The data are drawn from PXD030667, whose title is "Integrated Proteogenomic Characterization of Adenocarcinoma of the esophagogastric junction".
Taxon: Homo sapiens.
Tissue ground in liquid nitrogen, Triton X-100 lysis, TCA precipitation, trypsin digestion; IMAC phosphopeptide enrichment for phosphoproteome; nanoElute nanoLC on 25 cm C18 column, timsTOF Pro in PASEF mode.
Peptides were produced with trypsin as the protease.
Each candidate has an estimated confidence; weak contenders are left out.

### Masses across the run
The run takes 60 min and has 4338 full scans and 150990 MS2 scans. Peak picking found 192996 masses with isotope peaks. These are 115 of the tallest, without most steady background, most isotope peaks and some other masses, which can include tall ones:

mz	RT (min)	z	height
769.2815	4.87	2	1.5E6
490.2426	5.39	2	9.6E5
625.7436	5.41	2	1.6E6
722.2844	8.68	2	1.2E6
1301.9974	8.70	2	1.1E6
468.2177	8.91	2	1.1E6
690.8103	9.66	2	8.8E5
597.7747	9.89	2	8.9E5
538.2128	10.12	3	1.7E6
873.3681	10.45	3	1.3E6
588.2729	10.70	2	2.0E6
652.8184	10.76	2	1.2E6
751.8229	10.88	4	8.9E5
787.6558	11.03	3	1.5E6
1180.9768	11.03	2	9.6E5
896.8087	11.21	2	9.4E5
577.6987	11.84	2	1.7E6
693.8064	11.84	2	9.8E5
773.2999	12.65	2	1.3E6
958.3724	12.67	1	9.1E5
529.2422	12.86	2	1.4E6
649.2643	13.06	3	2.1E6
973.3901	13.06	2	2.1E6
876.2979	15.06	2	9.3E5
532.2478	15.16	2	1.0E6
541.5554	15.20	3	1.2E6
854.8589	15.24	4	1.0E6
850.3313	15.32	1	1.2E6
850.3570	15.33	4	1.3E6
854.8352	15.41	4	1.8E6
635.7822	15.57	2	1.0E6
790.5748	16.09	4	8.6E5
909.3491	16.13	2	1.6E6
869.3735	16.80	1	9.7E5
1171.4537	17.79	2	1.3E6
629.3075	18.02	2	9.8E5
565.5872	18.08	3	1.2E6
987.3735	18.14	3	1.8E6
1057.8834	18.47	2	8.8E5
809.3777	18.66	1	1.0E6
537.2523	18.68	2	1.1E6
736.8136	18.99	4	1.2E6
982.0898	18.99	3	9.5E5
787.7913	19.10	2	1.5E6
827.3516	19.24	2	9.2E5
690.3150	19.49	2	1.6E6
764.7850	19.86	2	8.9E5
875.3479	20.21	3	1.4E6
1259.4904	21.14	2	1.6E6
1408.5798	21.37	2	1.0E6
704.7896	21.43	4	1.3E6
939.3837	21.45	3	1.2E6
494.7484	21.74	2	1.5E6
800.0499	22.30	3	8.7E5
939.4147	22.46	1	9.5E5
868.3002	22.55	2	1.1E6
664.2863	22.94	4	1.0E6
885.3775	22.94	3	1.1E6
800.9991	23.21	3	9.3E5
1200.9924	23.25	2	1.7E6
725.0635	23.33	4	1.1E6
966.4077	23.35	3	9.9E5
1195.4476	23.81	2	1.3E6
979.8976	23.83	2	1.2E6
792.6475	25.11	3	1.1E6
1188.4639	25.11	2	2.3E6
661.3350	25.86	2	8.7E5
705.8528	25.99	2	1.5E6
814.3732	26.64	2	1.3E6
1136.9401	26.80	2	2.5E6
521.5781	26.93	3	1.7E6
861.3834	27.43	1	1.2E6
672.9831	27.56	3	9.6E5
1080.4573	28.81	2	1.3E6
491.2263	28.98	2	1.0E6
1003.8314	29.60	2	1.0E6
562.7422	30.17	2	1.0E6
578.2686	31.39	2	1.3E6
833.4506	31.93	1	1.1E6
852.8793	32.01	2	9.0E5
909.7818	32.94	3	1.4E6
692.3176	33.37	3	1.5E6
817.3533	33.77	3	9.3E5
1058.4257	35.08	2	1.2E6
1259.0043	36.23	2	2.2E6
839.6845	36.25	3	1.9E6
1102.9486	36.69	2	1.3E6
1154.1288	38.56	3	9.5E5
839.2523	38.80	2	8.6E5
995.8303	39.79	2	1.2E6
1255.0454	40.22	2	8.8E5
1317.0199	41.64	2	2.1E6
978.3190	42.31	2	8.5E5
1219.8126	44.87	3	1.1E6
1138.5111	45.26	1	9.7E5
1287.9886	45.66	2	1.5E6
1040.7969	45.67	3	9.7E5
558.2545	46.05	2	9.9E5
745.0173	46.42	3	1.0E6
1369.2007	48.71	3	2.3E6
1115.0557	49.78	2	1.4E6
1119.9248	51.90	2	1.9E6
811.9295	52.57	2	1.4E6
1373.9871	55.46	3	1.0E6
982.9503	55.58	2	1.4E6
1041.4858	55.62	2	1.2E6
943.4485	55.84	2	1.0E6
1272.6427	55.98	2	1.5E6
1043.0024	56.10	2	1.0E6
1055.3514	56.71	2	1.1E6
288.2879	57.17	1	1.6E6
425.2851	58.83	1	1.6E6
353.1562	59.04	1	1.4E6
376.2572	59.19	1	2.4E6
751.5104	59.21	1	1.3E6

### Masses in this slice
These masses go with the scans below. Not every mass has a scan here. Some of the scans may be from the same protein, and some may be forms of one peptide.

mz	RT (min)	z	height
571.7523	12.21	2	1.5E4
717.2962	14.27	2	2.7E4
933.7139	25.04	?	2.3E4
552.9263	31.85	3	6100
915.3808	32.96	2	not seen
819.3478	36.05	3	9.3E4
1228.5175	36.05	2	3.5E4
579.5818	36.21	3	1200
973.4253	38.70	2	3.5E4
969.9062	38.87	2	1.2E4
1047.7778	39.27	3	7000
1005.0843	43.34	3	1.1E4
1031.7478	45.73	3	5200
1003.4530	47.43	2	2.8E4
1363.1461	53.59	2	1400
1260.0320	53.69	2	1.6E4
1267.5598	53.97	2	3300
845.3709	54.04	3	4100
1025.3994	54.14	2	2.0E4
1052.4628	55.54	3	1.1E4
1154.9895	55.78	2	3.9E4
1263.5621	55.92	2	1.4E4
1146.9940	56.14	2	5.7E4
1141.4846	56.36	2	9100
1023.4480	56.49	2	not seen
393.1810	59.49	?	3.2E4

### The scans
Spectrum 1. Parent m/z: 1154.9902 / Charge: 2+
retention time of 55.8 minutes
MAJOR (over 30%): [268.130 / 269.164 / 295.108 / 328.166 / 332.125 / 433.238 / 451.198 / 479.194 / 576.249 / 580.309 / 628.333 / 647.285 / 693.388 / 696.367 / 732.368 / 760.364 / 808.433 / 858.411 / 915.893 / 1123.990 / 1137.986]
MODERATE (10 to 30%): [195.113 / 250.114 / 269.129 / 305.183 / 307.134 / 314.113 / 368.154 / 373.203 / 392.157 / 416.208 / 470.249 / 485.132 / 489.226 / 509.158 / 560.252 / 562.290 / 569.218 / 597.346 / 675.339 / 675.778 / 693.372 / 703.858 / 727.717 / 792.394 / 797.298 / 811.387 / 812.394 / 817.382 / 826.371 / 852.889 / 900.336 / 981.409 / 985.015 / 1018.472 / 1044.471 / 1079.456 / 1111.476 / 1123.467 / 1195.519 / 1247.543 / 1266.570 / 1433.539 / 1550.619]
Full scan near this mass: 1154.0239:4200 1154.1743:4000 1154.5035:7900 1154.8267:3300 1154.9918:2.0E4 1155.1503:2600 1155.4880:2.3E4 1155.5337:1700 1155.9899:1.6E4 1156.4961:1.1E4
Identified fragments: y3 +SAK (305.183); y4 +Q (433.238); y5 +F (580.309); y6 +L (693.388); y7 +D (808.433); y17^2 (915.893); y20^2 +PM(+15.99)F (1111.476); b3 +SPM(+15.99) (332.125); b4 +F (479.194); b5 +P (576.249); b6 +A (647.285); b7 +L (760.364); b8 +G (817.382); y4-17 (416.208); y5-18 (562.290); b3-64 (268.130); b3-18 (314.113); b7-64 (696.367); a4 (451.198); internal-PM(+15.99)FPA (560.252)
Potential peptides:
1) SPM(+15.99)FPALGEAS(+79.97)SDDDLFQSAK - 55%
2) SPM(+15.99)FPALGEASS(+79.97)DDDLFQSAK - 45%
From: WASH complex subunit 2A (WASHC2A, Q641Q2) (or a close relative)

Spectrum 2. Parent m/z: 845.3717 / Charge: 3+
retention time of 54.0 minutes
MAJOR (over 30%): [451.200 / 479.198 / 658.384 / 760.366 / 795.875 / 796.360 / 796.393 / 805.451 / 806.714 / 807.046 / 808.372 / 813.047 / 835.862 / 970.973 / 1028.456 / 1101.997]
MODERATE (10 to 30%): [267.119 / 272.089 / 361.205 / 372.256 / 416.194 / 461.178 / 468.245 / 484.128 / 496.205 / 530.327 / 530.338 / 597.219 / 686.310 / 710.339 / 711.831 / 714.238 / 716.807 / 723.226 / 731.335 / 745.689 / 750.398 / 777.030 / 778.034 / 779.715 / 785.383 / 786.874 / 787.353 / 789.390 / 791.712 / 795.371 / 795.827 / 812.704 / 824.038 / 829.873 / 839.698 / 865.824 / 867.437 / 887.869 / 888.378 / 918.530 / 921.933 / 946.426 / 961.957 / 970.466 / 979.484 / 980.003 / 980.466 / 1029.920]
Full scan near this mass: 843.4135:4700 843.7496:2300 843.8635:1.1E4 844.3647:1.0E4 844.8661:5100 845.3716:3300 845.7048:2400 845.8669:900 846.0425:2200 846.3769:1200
Identified fragments: y3 +KPK (372.256); y5 +SA (530.327); y6 +Q (658.384); y7 +F (805.451); y8 +L (918.530); y16^2 (887.869); y19^2 +PAL (1028.456); y20^2 +F (1101.997); b4 (479.198); b7 +PAL (760.366); b9 +GE (946.426); y13-98^2 (710.339); y19-98^2 (979.484); b4-18 (461.178); a4 (451.200); prec-98^3 (812.704); prec-64^3 (824.038); prec-17^3 (839.698); internal-PALGE (468.245); y16^2+i (888.378)
Potential peptides:
1) SPM(+15.99)FPALGEASS(+79.97)DDDLFQSAKPK - 50%
2) SPM(+15.99)FPALGEAS(+79.97)SDDDLFQSAKPK - 35%
From: WASH complex subunit 2A (WASHC2A, Q641Q2) (or a close relative)

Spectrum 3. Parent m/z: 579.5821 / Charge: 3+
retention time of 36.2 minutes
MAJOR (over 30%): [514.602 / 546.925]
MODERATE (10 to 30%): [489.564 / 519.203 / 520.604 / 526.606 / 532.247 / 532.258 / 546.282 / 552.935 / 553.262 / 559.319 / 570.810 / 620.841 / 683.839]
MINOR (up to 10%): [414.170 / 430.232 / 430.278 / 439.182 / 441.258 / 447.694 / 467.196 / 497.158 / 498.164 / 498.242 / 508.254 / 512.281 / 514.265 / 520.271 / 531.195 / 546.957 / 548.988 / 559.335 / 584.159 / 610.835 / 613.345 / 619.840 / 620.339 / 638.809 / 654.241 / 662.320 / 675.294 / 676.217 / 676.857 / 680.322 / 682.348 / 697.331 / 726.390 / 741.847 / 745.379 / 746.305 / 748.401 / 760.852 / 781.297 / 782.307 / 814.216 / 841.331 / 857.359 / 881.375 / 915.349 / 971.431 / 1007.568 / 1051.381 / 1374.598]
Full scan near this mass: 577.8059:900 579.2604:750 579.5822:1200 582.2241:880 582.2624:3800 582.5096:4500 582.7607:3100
Identified fragments: y4 (430.278); y5 +E (559.319); y7 +AD (745.379); b10^2 (654.241); b12^2 +LA (746.305); y13-98^2 (741.847); y13-17^2 (782.307); prec-98^3 (546.925)
Potential peptides:
1) RS(+79.97)RPTS(+79.97)FADELAAR - 55%
2) RS(+79.97)RPT(+79.97)SFADELAAR - 20%
3) RSRPT(+79.97)S(+79.97)FADELAAR - 15%
From: WASH complex subunit 2A (WASHC2A, Q641Q2) (or a close relative)

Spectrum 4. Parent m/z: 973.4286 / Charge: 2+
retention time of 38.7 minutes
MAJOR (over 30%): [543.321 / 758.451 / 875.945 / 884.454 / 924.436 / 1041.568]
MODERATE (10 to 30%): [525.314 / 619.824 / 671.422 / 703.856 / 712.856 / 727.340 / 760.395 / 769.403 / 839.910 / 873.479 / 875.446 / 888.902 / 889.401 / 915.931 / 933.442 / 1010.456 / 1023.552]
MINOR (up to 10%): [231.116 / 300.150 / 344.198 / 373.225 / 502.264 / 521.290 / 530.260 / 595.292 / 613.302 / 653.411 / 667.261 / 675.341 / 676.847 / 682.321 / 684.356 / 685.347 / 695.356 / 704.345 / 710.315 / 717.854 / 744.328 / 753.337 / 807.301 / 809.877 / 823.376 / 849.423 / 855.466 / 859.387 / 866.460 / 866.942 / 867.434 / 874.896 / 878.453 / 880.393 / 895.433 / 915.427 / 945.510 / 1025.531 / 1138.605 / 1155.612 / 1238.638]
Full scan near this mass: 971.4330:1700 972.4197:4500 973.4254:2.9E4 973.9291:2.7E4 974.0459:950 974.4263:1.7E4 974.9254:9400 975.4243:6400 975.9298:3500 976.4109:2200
Identified fragments: y5 (543.321); b2 +VM (231.116); b3 +L (344.198); b5 +GE (530.260); y5-18 (525.314); y8-98 (855.466); y10-98 (1023.552); y16-98^2 (874.896); b6-98 (613.302); b7-98 (727.340); b7-18 (807.301); b9-98 (895.433); b10-98 (1010.456); a5 (502.264); prec-98^2 (924.436)
Potential peptides:
1) VMLGET(+79.97)NPADS(+79.97)KPGTIR - 99%
From: Putative nucleoside diphosphate kinase (NME2P1, O60361) (or a close relative)

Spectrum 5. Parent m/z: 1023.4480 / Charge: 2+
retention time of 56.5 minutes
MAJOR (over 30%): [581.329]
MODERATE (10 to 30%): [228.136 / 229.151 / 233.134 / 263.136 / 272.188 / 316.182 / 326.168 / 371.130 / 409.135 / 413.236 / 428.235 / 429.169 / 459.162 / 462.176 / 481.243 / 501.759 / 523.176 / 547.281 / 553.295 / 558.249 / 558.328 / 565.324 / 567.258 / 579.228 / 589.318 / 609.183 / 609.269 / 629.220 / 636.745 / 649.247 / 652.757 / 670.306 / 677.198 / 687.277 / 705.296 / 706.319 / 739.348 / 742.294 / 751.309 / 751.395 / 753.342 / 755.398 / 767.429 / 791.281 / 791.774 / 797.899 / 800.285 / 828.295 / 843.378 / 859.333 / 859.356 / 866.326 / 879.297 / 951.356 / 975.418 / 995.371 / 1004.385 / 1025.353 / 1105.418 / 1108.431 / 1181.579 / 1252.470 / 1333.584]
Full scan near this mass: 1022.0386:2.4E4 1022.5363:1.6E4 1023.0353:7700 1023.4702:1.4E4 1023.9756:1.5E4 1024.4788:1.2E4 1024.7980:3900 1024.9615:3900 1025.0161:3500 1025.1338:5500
Identified fragments: b7 (649.247); b11 (1025.353); b13 +LN (1252.470)
Potential peptides:
1) SSSSGDQSSDSLNS(+79.97)PTLLAL - 35%
From: Fos-related antigen 2 (FOSL2, P15408), if the peptide is right

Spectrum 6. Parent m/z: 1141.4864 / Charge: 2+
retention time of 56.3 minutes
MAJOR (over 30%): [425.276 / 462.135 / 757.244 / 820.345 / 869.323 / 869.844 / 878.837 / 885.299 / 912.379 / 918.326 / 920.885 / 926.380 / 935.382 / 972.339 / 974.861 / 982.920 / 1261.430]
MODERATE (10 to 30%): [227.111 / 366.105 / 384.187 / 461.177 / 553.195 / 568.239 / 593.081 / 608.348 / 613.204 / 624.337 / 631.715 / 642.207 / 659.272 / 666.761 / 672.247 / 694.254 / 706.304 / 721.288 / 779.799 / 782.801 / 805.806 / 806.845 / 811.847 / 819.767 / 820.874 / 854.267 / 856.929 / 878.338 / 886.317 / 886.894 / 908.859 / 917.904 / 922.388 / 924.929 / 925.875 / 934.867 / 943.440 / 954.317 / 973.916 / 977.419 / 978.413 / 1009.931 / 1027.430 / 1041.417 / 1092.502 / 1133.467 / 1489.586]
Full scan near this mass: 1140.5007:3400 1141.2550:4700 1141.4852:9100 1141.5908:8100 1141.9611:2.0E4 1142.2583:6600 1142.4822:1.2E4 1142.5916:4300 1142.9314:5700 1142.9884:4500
Identified fragments: b7 (757.244); b8 +Q (885.299); b9 +S (972.339); b12 +SDS (1261.430); b2-17 (227.111); b7-98 (659.272); b9-18 (954.317); b15-17^2 (819.767); b17-98^2 (878.338); b17-18^2 (918.326); b18-18^2 (974.861); prec-98^2 (1092.502); internal-S(+79.97)PT (366.105); internal-PTLL (425.276); b17-98^2+i (878.837)
Potential peptides:
1) RSSS(+79.97)SGDQSSDSLNS(+79.97)PTLLAL - 25%
2) RSSSS(+79.97)GDQSSDSLNS(+79.97)PTLLAL - 25%
3) RS(+79.97)SSSGDQSSDSLNS(+79.97)PTLLAL - 20%
4) RSS(+79.97)SSGDQSSDSLNS(+79.97)PTLLAL - 20%
From: Fos-related antigen 2 (FOSL2, P15408)

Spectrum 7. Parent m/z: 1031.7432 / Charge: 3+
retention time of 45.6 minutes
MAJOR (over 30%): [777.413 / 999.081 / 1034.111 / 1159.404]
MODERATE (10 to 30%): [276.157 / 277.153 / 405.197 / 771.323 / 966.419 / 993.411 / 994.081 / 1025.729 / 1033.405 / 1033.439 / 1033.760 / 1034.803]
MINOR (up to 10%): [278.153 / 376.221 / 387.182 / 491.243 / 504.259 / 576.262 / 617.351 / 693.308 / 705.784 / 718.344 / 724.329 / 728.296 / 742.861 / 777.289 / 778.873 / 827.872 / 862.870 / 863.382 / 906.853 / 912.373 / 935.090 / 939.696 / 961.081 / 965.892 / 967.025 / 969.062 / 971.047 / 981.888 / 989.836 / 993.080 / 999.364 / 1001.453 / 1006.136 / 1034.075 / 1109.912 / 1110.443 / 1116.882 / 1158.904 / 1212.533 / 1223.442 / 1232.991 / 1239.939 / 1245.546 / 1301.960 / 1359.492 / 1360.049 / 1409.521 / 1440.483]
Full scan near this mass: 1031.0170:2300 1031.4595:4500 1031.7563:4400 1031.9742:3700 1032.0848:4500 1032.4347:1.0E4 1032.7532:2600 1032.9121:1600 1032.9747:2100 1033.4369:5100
Identified fragments: y2 +EK (276.157); y3 +E (405.197); y4 +V (504.259); y5 +L (617.351); y19^2 (1158.904); y23^2 (1359.492); y24^3 +V (939.696); b2 +YL (277.153); b3 +V (376.221); b4 +D (491.243); b7 +GTK (777.413); b14^2 (771.323); b15^2 +I (827.872); b24^2 (1409.521); y3-18 (387.182); y19-98^2 (1109.912); y24-98^2 (1360.049); b15-98^2 (778.873); prec-98^3 (999.081); prec-18^3 (1025.729)
Potential peptides:
1) YLVDGTKPNAGS(+79.97)EEIS(+79.97)S(+79.97)EDDELVEEK - 80%
From: Protein AATF (AATF, Q9NY61), if the peptide is right

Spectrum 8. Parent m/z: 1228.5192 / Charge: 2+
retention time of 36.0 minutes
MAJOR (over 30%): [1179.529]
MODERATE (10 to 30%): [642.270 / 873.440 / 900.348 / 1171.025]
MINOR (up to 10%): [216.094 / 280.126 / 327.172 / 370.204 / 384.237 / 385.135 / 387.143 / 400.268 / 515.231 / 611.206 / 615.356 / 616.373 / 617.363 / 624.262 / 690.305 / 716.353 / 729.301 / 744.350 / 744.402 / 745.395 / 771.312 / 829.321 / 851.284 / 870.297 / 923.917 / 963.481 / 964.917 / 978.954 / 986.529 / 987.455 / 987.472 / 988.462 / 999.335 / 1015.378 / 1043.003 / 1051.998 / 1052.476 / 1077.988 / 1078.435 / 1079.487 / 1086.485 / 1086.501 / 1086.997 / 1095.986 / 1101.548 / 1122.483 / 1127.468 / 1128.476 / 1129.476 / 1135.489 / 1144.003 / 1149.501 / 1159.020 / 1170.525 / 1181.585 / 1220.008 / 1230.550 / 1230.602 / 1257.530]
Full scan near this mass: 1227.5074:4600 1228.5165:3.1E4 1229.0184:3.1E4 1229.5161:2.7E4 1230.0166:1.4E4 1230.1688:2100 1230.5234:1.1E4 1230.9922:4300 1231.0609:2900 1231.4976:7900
Identified fragments: y3 +RPK (400.268); y5 +NT (615.356); y6 +E (744.402); y7 +E (873.440); y8 +I (986.529); y9 +D (1101.548); y10 +E (1230.602); y16^2 (987.472); y17^2 +E (1051.998); y18^2 +S(+79.97) (1135.489); b5 (611.206); y16-17^2 (978.954); y17-18^2 (1043.003); y18-98^2 (1086.501); y19-98^2 (1144.003); b4-98 (385.135); b6-98 (642.270); b7-98 (771.312); b7-18 (851.284); b8-98 (900.348); b9-98 (1015.378); b10-98 (1128.476); b11-98 (1257.530); prec-98^2 (1179.529); prec-17^2 (1220.008); y18-98^2+i (1086.997); b10-98+i (1129.476)
Potential peptides:
1) ADS(+79.97)EKEEEDIEDIEENTRPK - 99%
From: WASH complex subunit 2A (WASHC2A, Q641Q2) (or a close relative)

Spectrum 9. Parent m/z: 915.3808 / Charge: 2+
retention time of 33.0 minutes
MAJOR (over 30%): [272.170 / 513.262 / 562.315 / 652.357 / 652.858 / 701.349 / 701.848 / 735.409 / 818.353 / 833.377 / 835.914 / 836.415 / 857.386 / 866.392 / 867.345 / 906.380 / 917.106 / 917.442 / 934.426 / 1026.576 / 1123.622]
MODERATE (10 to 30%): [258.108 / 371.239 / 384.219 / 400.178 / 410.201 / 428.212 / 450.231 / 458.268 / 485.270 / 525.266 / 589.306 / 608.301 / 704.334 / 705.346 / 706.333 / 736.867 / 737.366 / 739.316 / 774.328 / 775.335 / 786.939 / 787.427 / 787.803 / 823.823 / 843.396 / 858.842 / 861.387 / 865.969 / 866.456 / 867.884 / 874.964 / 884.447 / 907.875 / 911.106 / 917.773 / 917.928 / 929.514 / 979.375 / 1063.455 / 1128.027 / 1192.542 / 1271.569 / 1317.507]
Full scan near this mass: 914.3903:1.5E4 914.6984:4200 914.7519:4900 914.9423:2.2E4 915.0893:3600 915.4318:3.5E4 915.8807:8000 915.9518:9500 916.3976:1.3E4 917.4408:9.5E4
Identified fragments: y2 +PR (272.170); y3 +V (371.239); y4 +S (458.268); y5 +M (589.306); y6 +D (704.334); y7 +E (833.377); y8 +T (934.426); y9 +E (1063.455); y11 +S(+79.97)S (1317.507); y13^2 +QE (787.803); y15^2 +AA (858.842); b4 (384.219); b5 +E (513.262); y14-98^2 (774.328); b9-18 (979.375); a5 (485.270); prec-98^2 (866.392); prec-18^2 (906.380); internal-AAQE (400.178)
Potential peptides:
1) LAAQES(+79.97)SETEDMSVPR - 70%
2) LAAQESS(+79.97)ETEDMSVPR - 30%
From: WASH complex subunit 2A (WASHC2A, Q641Q2)

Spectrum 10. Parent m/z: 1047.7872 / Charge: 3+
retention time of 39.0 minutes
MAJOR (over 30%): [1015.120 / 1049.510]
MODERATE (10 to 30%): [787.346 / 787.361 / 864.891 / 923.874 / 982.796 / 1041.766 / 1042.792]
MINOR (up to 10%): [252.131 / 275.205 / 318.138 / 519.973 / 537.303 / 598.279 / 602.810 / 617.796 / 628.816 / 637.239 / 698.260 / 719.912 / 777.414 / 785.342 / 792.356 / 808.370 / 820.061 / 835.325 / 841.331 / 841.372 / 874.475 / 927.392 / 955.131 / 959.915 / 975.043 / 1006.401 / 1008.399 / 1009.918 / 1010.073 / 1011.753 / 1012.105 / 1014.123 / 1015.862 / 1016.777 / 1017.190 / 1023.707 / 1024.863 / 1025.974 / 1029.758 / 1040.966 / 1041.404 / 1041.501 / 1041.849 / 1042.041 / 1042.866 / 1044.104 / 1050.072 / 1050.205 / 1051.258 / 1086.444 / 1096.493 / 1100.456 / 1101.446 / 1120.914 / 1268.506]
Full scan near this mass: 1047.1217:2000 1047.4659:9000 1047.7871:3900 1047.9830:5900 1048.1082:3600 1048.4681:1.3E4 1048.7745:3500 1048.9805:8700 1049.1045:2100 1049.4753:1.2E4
Identified fragments: y2 +KK (275.205); b7 (777.414); b8 +P (874.475); prec-98^3 (1015.120); prec-18^3 (1041.766)
Potential peptides:
1) YLVDGTKPNAGSEEIS(+79.97)S(+79.97)EDDELVEEKK - 30%
2) YLVDGTKPNAGS(+79.97)EEIS(+79.97)SEDDELVEEKK - 15%
3) YLVDGTKPNAGS(+79.97)EEISS(+79.97)EDDELVEEKK - 15%
From: Protein AATF (AATF, Q9NY61), if the peptide is right

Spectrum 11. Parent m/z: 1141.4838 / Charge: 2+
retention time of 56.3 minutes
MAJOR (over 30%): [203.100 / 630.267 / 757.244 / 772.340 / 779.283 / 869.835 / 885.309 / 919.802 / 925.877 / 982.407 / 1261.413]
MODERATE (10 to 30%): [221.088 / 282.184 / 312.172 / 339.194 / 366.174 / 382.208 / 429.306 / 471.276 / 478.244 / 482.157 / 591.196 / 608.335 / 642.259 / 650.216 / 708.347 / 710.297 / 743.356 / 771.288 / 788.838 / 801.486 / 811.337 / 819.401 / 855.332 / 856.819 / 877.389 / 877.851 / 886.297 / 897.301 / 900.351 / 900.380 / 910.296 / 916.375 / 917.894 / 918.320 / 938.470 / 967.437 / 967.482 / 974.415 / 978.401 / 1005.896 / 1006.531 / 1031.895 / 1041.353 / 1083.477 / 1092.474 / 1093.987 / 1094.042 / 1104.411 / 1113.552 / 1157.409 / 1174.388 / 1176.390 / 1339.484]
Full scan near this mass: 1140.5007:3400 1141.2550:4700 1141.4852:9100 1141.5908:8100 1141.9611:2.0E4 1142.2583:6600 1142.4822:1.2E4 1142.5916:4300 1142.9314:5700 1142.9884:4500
Identified fragments: y4 (429.306); b7 (757.244); b8 +Q (885.309); b11 +SSD (1174.388); b12 +S (1261.413); b10-18 (1041.353); b15-98^2 (779.283); b17-18^2 (918.320); b19-17^2 (1031.895); prec-98^2 (1092.474); internal-SLNS(+79.97) (482.157)
Potential peptides:
1) RSSSS(+79.97)GDQSSDSLNS(+79.97)PTLLAL - 30%
2) RSSS(+79.97)SGDQSSDSLNS(+79.97)PTLLAL - 25%
3) RS(+79.97)SSSGDQSSDSLNS(+79.97)PTLLAL - 20%
4) RSS(+79.97)SSGDQSSDSLNS(+79.97)PTLLAL - 15%
From: Fos-related antigen 2 (FOSL2, P15408)

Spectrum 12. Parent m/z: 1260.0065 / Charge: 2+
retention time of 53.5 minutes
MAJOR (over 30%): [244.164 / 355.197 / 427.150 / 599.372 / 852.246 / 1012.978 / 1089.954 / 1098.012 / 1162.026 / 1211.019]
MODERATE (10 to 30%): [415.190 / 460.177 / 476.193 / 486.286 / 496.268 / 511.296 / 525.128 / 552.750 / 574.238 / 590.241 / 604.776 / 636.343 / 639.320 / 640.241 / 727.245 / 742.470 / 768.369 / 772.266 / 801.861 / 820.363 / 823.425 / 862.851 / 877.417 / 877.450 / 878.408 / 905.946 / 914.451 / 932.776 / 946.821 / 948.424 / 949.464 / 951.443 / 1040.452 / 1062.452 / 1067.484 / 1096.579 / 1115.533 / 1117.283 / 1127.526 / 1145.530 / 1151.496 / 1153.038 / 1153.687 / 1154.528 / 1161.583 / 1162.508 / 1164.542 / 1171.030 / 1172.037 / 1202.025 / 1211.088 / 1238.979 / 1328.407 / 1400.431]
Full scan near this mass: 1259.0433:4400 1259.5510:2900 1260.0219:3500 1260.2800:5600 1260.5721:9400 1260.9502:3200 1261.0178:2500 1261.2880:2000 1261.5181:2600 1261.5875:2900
Identified fragments: y2 +PK (244.164); y4 +LE (486.286); y5 +I (599.372); y10 (1153.687); y16^2 (914.451); b5 (525.128); y3-18 (355.197); y16-17^2 (905.946); y19-98^2 (1089.954); b5-98 (427.150); b8-98 (852.246); prec-98^2 (1211.019)
Potential peptides:
1) AGNS(+79.97)DS(+79.97)EEDDAN(+0.98)GRVELILEPK - 60%
From: WASH complex subunit 2A (WASHC2A, Q641Q2) (or a close relative), if the peptide is right

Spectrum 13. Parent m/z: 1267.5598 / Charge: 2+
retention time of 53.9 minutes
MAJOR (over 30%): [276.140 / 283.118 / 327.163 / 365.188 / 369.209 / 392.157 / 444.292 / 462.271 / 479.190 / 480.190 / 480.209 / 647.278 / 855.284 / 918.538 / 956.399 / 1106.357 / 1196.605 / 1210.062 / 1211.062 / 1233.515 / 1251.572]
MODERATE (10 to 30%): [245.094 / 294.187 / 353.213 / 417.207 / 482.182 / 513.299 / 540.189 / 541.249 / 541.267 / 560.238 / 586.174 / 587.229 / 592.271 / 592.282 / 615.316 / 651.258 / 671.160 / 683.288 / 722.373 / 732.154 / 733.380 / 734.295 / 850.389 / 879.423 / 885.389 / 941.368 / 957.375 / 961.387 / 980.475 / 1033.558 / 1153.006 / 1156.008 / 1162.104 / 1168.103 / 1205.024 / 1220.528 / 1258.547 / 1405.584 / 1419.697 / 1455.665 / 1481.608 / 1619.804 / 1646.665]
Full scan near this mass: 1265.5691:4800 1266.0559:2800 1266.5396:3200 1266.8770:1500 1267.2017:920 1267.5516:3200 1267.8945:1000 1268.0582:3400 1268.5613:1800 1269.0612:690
Identified fragments: y8 (918.538); y9 +D (1033.558); b4 (479.190); b6 +PA (647.278); y5-17 (513.299); y13-98 (1419.697); prec-18^2 (1258.547)
Potential peptides:
1) SPM(+15.99)FPALGEASS(+79.97)DDDLFQSAKPK - 20%
2) S(+79.97)PM(+15.99)FPALGEASSDDDLFQSAKPK - 20%
3) SPM(+15.99)FPALGEAS(+79.97)SDDDLFQSAKPK - 5%
From: WASH complex subunit 2A (WASHC2A, Q641Q2) (or a close relative), if the peptide is right

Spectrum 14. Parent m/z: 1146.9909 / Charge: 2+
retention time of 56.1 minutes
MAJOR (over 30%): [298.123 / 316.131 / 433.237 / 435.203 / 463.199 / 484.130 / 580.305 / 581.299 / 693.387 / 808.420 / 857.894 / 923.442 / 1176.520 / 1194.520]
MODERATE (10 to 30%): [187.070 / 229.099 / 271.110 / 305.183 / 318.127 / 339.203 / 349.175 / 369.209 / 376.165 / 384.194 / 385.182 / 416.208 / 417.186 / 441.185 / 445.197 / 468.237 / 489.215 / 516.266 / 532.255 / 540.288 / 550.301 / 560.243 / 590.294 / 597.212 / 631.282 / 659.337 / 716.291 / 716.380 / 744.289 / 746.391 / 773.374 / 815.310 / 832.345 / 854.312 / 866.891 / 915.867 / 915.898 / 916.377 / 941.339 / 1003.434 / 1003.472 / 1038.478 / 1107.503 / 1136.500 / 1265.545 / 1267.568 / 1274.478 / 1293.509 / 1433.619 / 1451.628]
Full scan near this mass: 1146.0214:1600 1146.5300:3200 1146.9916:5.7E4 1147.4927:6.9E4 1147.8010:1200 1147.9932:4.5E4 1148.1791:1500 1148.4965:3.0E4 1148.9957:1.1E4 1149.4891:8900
Identified fragments: y3 +SAK (305.183); y4 +Q (433.237); y5 +F (580.305); y6 +L (693.387); y7 +D (808.420); y8 +D (923.442); y9 +D (1038.478); y17^2 (915.898); b3 +SPM (316.131); b4 +F (463.199); b5 +P (560.243); b6 +A (631.282); y4-17 (416.208); y10-98 (1107.503); y11-98 (1194.520); y11-18 (1274.478); y12-98 (1265.545); y14-98 (1451.628); y17-98^2 (866.891); b3-18 (298.123); b4-18 (445.197); a4 (435.203); a5 (532.255); internal-GE (187.070); internal-PM (229.099); internal-PALG (339.203); internal-PMF (376.165)
Potential peptides:
1) SPMFPALGEASS(+79.97)DDDLFQSAK - 55%
2) SPMFPALGEAS(+79.97)SDDDLFQSAK - 45%
From: WASH complex subunit 2A (WASHC2A, Q641Q2) (or a close relative)

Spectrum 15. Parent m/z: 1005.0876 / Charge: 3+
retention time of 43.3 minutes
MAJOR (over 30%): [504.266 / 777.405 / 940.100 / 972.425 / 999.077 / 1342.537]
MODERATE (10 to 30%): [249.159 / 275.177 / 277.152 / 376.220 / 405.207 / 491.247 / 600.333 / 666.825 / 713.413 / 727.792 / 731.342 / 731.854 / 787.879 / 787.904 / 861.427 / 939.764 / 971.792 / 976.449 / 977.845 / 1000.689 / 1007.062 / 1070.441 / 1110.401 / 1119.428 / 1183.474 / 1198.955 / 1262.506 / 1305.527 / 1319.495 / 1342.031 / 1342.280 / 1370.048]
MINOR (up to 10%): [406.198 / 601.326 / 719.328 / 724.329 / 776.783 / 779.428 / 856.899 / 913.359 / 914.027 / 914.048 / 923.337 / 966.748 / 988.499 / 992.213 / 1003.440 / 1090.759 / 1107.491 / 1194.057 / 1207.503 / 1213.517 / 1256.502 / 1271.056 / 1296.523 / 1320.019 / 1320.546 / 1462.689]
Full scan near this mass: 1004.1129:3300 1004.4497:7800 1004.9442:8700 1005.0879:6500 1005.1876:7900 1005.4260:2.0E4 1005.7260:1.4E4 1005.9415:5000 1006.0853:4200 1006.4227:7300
Identified fragments: y4 (504.266); y7 +DEL (861.427); y8 +D (976.449); y12^2 (776.783); y16^2 (977.845); y23^2 (1319.495); b2 +YL (277.152); b3 +V (376.220); b4 +D (491.247); b7 +GTK (777.405); b9 +PN (988.499); b13^2 (666.825); b14^2 +E (731.342); b15^2 +I (787.879); b21^2 (1198.955); y5-17 (600.333); y12-98^2 (727.792); y19-17^2 (1110.401); b23-17^2 (1296.523); b24-98^2 (1320.546); a2 (249.159); prec-98^3 (972.425); prec-18^3 (999.077)
Potential peptides:
1) YLVDGTKPNAGSEEIS(+79.97)S(+79.97)EDDELVEEK - 98%
From: Protein AATF (AATF, Q9NY61)

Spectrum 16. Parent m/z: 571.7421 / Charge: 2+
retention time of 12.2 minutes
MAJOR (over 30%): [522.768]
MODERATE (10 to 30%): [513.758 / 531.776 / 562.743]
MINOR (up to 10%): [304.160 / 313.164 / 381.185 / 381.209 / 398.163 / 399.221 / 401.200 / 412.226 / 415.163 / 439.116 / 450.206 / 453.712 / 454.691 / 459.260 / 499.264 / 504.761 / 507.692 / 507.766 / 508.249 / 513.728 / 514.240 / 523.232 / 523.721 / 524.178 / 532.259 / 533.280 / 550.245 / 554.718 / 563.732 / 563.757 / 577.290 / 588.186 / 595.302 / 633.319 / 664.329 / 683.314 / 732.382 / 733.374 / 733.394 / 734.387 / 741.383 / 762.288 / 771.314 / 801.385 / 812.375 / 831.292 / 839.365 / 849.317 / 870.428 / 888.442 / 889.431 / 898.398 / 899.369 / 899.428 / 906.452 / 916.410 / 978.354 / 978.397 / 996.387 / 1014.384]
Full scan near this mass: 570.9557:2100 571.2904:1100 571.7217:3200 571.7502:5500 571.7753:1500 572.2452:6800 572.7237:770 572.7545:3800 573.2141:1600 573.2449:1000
Identified fragments: y3 +SFK (381.209); y5 +VD (595.302); y7 +HS(+79.97) (899.369); y8 +D (1014.384); y8^2 (507.692); b3 +KDH (381.185); b6 +S(+79.97)VD (762.288); b7 +S (849.317); b8 +F (996.387); y5-18 (577.290); y6-98 (664.329); y7-98 (801.385); y7-98^2 (401.200); y8-98 (916.410); b4-98 (450.206); b7-18 (831.292); b8-98 (898.398); b8-18 (978.354); prec-98^2 (522.768); prec-18^2 (562.743)
Potential peptides:
1) KDHS(+79.97)VDSFK - 99%
From: WASH complex subunit 2A (WASHC2A, Q641Q2)

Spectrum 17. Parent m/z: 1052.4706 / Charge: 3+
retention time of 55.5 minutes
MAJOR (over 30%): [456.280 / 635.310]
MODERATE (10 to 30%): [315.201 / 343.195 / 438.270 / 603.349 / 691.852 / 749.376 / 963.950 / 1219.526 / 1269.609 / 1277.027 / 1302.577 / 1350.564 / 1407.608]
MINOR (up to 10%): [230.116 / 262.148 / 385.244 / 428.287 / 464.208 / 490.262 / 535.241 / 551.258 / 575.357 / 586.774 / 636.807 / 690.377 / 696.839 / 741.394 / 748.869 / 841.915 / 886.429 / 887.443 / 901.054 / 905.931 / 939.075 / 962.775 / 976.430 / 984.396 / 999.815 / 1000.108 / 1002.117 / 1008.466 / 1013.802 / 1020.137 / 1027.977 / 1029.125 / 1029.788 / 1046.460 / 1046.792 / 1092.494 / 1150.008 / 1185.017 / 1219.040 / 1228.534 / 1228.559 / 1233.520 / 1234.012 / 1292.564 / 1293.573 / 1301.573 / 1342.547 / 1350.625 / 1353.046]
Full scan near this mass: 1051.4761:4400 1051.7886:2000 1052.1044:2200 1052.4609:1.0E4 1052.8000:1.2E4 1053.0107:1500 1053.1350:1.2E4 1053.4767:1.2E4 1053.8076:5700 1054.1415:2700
Identified fragments: y2 +SR (262.148); y4 +SD (464.208); y5 +A (535.241); y8 +THL (886.429); y10^2 +SQ (551.258); y12 +PA (1269.609); y12^2 (635.310); y13^2 +I (691.852); y14^2 +N (748.869); y15^2 +W (841.915); y16^2 +Q (905.931); y18^2 +ED (1027.977); y19^2 +E (1092.494); y20^2 +D (1150.008); y21^2 +S(+79.97) (1233.520); y22^2 +S (1277.027); y23^2 +F (1350.564); b3 +ASA (230.116); b4 +L (343.195); b5 +L (456.280); b6 +F (603.349); b7 +S (690.377); y23-98^2 (1301.573); b5-18 (438.270); b23-17^2 (1302.577); a4 (315.201); a5 (428.287); prec-18^3 (1046.460); prec-17^3 (1046.792); internal-SALL (385.244); y14^2+i (749.376); y21^2+i (1234.012)
Potential peptides:
1) ASALLFSS(+79.97)DEEDQWNIPASQTHLASDSR - 90%
2) ASALLFS(+79.97)SDEEDQWNIPASQTHLASDSR - 5%
From: WASH complex subunit 2A (WASHC2A, Q641Q2) (or a close relative)

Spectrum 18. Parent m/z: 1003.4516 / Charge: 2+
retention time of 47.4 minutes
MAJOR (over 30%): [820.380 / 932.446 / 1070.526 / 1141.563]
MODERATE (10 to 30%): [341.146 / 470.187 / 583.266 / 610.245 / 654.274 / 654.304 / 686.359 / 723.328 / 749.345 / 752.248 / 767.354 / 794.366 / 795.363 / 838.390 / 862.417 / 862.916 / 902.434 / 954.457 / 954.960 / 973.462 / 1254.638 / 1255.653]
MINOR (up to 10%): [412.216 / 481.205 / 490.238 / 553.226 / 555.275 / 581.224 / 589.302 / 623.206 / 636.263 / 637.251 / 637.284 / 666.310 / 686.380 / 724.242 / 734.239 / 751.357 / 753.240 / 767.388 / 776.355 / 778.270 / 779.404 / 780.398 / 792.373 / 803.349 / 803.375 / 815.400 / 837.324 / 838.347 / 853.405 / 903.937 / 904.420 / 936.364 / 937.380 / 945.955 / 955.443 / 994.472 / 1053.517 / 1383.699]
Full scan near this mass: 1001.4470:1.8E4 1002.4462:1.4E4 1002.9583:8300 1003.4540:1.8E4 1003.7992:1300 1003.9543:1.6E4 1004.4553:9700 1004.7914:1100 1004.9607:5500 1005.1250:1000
Identified fragments: y3 +WER (490.238); y4 +V (589.302); y5 +P (686.359); y6 +E (815.400); y7 +S (902.434); y8 +A (973.462); y9 +P (1070.526); y10 +A (1141.563); y11 +L (1254.638); y12 +E (1383.699); y15^2 +PDQ (862.417); b5 (623.206); b6 +E (752.248); b8 +LA (936.364); y15-18^2 (853.405); y16-98^2 (903.937); b6-98 (654.274); b6-18 (734.239); b7-98 (767.354); b8-98 (838.390); prec-98^2 (954.457); internal-PDQ (341.146); internal-PDQE (470.187); internal-PDQEL (583.266); internal-PDQELA (654.304); y15^2+i (862.916); prec-98^2+i (954.960)
Potential peptides:
1) TT(+79.97)PDQELAPASEPVWER - 95%
2) T(+79.97)TPDQELAPASEPVWER - 5%
From: WASH complex subunit 2A (WASHC2A, Q641Q2)

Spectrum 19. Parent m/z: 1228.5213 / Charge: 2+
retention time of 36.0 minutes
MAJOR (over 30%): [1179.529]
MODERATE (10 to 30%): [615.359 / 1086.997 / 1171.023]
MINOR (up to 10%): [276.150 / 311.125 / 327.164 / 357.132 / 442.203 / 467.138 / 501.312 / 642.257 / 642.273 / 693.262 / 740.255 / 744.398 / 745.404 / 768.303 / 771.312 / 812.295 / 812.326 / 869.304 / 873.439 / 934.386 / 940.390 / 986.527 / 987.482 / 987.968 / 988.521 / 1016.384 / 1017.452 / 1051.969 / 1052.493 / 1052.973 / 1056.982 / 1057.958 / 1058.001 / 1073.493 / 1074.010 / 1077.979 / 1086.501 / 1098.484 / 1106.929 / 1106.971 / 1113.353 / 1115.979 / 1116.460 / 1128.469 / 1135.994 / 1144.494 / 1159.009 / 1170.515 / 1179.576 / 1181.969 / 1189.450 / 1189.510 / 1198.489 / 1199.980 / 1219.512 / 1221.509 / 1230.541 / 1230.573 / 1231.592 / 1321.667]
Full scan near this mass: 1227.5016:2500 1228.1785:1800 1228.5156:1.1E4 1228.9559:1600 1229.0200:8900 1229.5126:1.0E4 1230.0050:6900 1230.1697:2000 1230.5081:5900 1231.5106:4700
Same precursor as scan 8 and at about the same time. Recurring here: that scan's y5, y6, y7, y8 and y16^2.
Identified fragments: y4 (501.312); y5 +N (615.359); y6 +E (744.398); y7 +E (873.439); y8 +I (986.527); y10 +ED (1230.573); y16^2 (987.482); y17^2 +E (1051.969); b6 (740.255); b7 +E (869.304); b9 +ED (1113.353); b18^2 (1106.929); y18-98^2 (1086.501); b6-98 (642.273); b7-98 (771.312); b10-98 (1128.469); b18-98^2 (1057.958); prec-98^2 (1179.529); prec-18^2 (1219.512)
Potential peptides:
1) ADS(+79.97)EKEEEDIEDIEENTRPK - 99%
From: WASH complex subunit 2A (WASHC2A, Q641Q2) (or a close relative)

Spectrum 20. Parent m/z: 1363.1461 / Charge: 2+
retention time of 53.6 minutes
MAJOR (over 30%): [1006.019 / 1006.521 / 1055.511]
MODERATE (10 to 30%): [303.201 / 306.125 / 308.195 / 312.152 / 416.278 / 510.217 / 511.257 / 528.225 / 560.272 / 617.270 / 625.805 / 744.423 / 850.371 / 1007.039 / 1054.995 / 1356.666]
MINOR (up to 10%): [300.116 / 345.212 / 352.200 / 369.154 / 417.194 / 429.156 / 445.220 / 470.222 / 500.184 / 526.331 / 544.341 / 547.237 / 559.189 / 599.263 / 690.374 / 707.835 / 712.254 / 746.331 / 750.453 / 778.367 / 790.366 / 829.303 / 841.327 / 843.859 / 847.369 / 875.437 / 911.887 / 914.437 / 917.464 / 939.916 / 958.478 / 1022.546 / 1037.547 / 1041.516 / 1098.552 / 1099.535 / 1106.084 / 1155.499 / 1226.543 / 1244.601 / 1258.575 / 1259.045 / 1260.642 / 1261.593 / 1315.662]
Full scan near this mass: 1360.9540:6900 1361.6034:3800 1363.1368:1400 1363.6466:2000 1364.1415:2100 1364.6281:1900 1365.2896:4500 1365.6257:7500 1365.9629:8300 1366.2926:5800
Identified fragments: y3 +GVK (303.201); y4 +L (416.278); y5 +Q (544.341); y7 +EA (744.423); y18^2 (1054.995); b4 (417.194); b6 +EA (617.270); b10 (1037.547); b20^2 (1155.499); y12-18 (1356.666); y18-98^2 (1006.019); y19-98^2 (1041.516); b3-18 (312.152); b5-18 (528.225); b6-18 (599.263); internal-PPL (308.195); y18-98^2+i (1006.521)
Potential peptides:
1) ETVSEAPPLLFS(+79.97)DEEEKEAQLGVK - 90%
From: WASH complex subunit 2A (WASHC2A, Q641Q2) (or a close relative)

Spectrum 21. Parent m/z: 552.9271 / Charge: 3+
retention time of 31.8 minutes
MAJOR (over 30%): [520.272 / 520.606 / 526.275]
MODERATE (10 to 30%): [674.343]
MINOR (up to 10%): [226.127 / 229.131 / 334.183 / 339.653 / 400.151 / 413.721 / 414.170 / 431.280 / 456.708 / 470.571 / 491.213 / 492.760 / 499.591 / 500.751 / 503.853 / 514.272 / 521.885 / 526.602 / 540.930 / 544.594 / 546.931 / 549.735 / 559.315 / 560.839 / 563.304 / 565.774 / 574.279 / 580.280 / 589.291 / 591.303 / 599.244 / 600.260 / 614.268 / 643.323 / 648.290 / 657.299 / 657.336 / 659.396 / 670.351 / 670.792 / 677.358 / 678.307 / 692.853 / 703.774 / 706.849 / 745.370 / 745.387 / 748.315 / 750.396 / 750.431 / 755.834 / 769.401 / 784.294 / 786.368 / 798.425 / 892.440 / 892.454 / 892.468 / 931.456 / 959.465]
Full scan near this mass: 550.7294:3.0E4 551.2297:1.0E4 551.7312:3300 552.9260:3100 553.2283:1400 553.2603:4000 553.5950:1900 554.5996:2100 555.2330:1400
Identified fragments: y5 (559.315); y6 +D (674.343); y7 +A (745.387); y8 +F (892.454); y11^2 +PTS (589.291); b5 (678.307); b5^2 (339.653); b7^2 +SF (456.708); b9^2 +AD (549.735); b10^2 +E (614.268); b11^2 +L (670.792); y2-17 (229.131); y11-18^2 (580.280); b2-98 (226.127); b6-17 (748.315); b6-98^2 (334.183); b9-98^2 (500.751); b12-98^2 (657.336); b13-98^2 (692.853); prec-98^3 (520.272); prec-18^3 (546.931); prec-98^3+i (520.606)
Potential peptides:
1) RS(+79.97)RPTSFADELAAR - 90%
From: WASH complex subunit 2A (WASHC2A, Q641Q2) (or a close relative)

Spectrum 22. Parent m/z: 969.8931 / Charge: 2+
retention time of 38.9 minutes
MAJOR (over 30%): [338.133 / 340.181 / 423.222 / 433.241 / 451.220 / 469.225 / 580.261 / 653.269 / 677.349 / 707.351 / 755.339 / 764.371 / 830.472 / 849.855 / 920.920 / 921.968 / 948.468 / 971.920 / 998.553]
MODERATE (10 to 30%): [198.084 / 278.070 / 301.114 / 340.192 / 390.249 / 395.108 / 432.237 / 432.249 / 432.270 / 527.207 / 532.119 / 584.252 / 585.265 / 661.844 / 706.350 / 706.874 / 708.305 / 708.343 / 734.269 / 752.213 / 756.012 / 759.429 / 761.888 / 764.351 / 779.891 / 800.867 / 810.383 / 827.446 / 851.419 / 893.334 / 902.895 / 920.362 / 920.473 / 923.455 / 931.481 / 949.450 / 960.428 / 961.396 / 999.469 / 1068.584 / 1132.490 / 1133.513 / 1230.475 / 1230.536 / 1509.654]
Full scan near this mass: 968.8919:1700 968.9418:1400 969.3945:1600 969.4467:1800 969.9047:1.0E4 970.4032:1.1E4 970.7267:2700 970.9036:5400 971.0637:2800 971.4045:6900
Identified fragments: y4 (432.249); y7 +SSA (677.349); y8 +S (764.371); y9 +S (851.419); y10 +P (948.468); y12 +DS(+79.97) (1230.475); y16^2 (849.855); b3 +(-17.03)-QEP (338.133); b4 +L (451.220); b5 +E (580.261); y12-98 (1132.490); y16-98^2 (800.867); a4 (423.222); prec-98^2 (920.920); prec-17^2 (961.396)
Potential peptides:
1) (-17.03)-QEPLEEDS(+79.97)PSSSSAGLDK - 99%
From: Fos-related antigen 2 (FOSL2, P15408)

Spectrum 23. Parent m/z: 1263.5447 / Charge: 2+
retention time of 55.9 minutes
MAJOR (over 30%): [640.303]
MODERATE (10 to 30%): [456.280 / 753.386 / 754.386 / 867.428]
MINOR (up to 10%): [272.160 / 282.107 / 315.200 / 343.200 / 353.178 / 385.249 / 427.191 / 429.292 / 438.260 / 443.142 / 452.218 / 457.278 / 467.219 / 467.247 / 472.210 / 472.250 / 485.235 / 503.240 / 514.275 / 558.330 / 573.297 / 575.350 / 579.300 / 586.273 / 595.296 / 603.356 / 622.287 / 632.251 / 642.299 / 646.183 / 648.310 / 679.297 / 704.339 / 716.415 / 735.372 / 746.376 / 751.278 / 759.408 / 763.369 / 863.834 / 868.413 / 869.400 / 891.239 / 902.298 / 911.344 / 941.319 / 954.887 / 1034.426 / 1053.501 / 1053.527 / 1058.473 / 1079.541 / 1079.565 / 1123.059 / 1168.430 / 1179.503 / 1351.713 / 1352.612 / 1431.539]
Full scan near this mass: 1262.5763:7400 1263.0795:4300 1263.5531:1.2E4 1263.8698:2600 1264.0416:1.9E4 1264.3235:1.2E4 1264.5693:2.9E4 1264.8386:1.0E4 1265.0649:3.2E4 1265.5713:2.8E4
Identified fragments: y4 (472.210); y6 +PA (640.303); y7 +I (753.386); y8 +N (867.428); y9 +W (1053.501); b4 (343.200); b5 +L (456.280); b6 +F (603.356); y6-18 (622.287); y7-18 (735.372); b8-98 (759.408); a4 (315.200); a6 (575.350); internal-SAL (272.160); internal-PASQT (485.235)
Potential peptides:
1) ASALLFSS(+79.97)DEEDQWNIPASQTH - 50%
2) ASALLFS(+79.97)SDEEDQWNIPASQTH - 40%
From: WASH complex subunit 2A (WASHC2A, Q641Q2) (or a close relative)

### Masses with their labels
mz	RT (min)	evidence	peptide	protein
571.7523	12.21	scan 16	KDHS(+79.97)VDSFK	WASHC2A
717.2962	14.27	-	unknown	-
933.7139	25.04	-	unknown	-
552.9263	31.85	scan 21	RS(+79.97)RPTSFADELAAR	WASHC2A (or a close relative)
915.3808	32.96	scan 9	LAAQES(+79.97)SETEDMSVPR (site uncertain)	WASHC2A
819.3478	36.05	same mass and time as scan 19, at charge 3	ADS(+79.97)EKEEEDIEDIEENTRPK	WASHC2A (or a close relative)
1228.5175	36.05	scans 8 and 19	ADS(+79.97)EKEEEDIEDIEENTRPK	WASHC2A (or a close relative)
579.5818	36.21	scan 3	RS(+79.97)RPTS(+79.97)FADELAAR (site uncertain)	WASHC2A (or a close relative)
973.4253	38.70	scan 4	VMLGET(+79.97)NPADS(+79.97)KPGTIR	NME2P1 (or a close relative)
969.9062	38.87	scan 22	(-17.03)-QEPLEEDS(+79.97)PSSSSAGLDK	FOSL2
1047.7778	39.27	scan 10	YLVDGTKPNAGSEEIS(+79.97)S(+79.97)EDDELVEEKK (only a guess)	AATF, if the peptide is right
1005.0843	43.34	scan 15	YLVDGTKPNAGSEEIS(+79.97)S(+79.97)EDDELVEEK	AATF
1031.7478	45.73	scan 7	YLVDGTKPNAGS(+79.97)EEIS(+79.97)S(+79.97)EDDELVEEK (uncertain)	AATF, if the peptide is right
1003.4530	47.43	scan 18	TT(+79.97)PDQELAPASEPVWER (site uncertain)	WASHC2A
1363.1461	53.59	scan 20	ETVSEAPPLLFS(+79.97)DEEEKEAQLGVK	WASHC2A (or a close relative)
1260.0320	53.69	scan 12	AGNS(+79.97)DS(+79.97)EEDDAN(+0.98)GRVELILEPK (uncertain)	WASHC2A (or a close relative), if the peptide is right
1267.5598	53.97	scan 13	SPM(+15.99)FPALGEASS(+79.97)DDDLFQSAKPK (only a guess)	WASHC2A (or a close relative), if the peptide is right
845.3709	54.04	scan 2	SPM(+15.99)FPALGEASS(+79.97)DDDLFQSAKPK (site uncertain)	WASHC2A (or a close relative)
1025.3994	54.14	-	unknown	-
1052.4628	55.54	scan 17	ASALLFSS(+79.97)DEEDQWNIPASQTHLASDSR (site uncertain)	WASHC2A (or a close relative)
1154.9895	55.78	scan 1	SPM(+15.99)FPALGEAS(+79.97)SDDDLFQSAK (site uncertain)	WASHC2A (or a close relative)
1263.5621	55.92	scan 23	ASALLFSS(+79.97)DEEDQWNIPASQTH (site uncertain)	WASHC2A (or a close relative)
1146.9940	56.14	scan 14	SPMFPALGEASS(+79.97)DDDLFQSAK (site uncertain)	WASHC2A (or a close relative)
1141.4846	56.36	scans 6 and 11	RSSSS(+79.97)GDQSSDSLNS(+79.97)PTLLAL (site uncertain)	FOSL2
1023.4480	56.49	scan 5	SSSSGDQSSDSLNS(+79.97)PTLLAL (only a guess)	FOSL2, if the peptide is right
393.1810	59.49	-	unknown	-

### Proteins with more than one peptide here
- Scans 1, 2, 3, 8, 9, 14, 16, 17, 18, 19, 20, 21 and 23: 10 peptides of WASH complex subunit 2A (WASHC2A, Q641Q2). These scans cover residues 5-21, 263-296, 613-640, 717-740, 906-914, 1048-1063 and 1169-1191 of its 1341 residues. 7 of the peptides could also come from a close relative. Scans 12 and 13 may belong here too.
- Scans 6, 11 and 22: 2 peptides of Fos-related antigen 2 (FOSL2, P15408). These scans cover residues 223-240 and 306-326 of its 326 residues. Scan 5 may belong here too.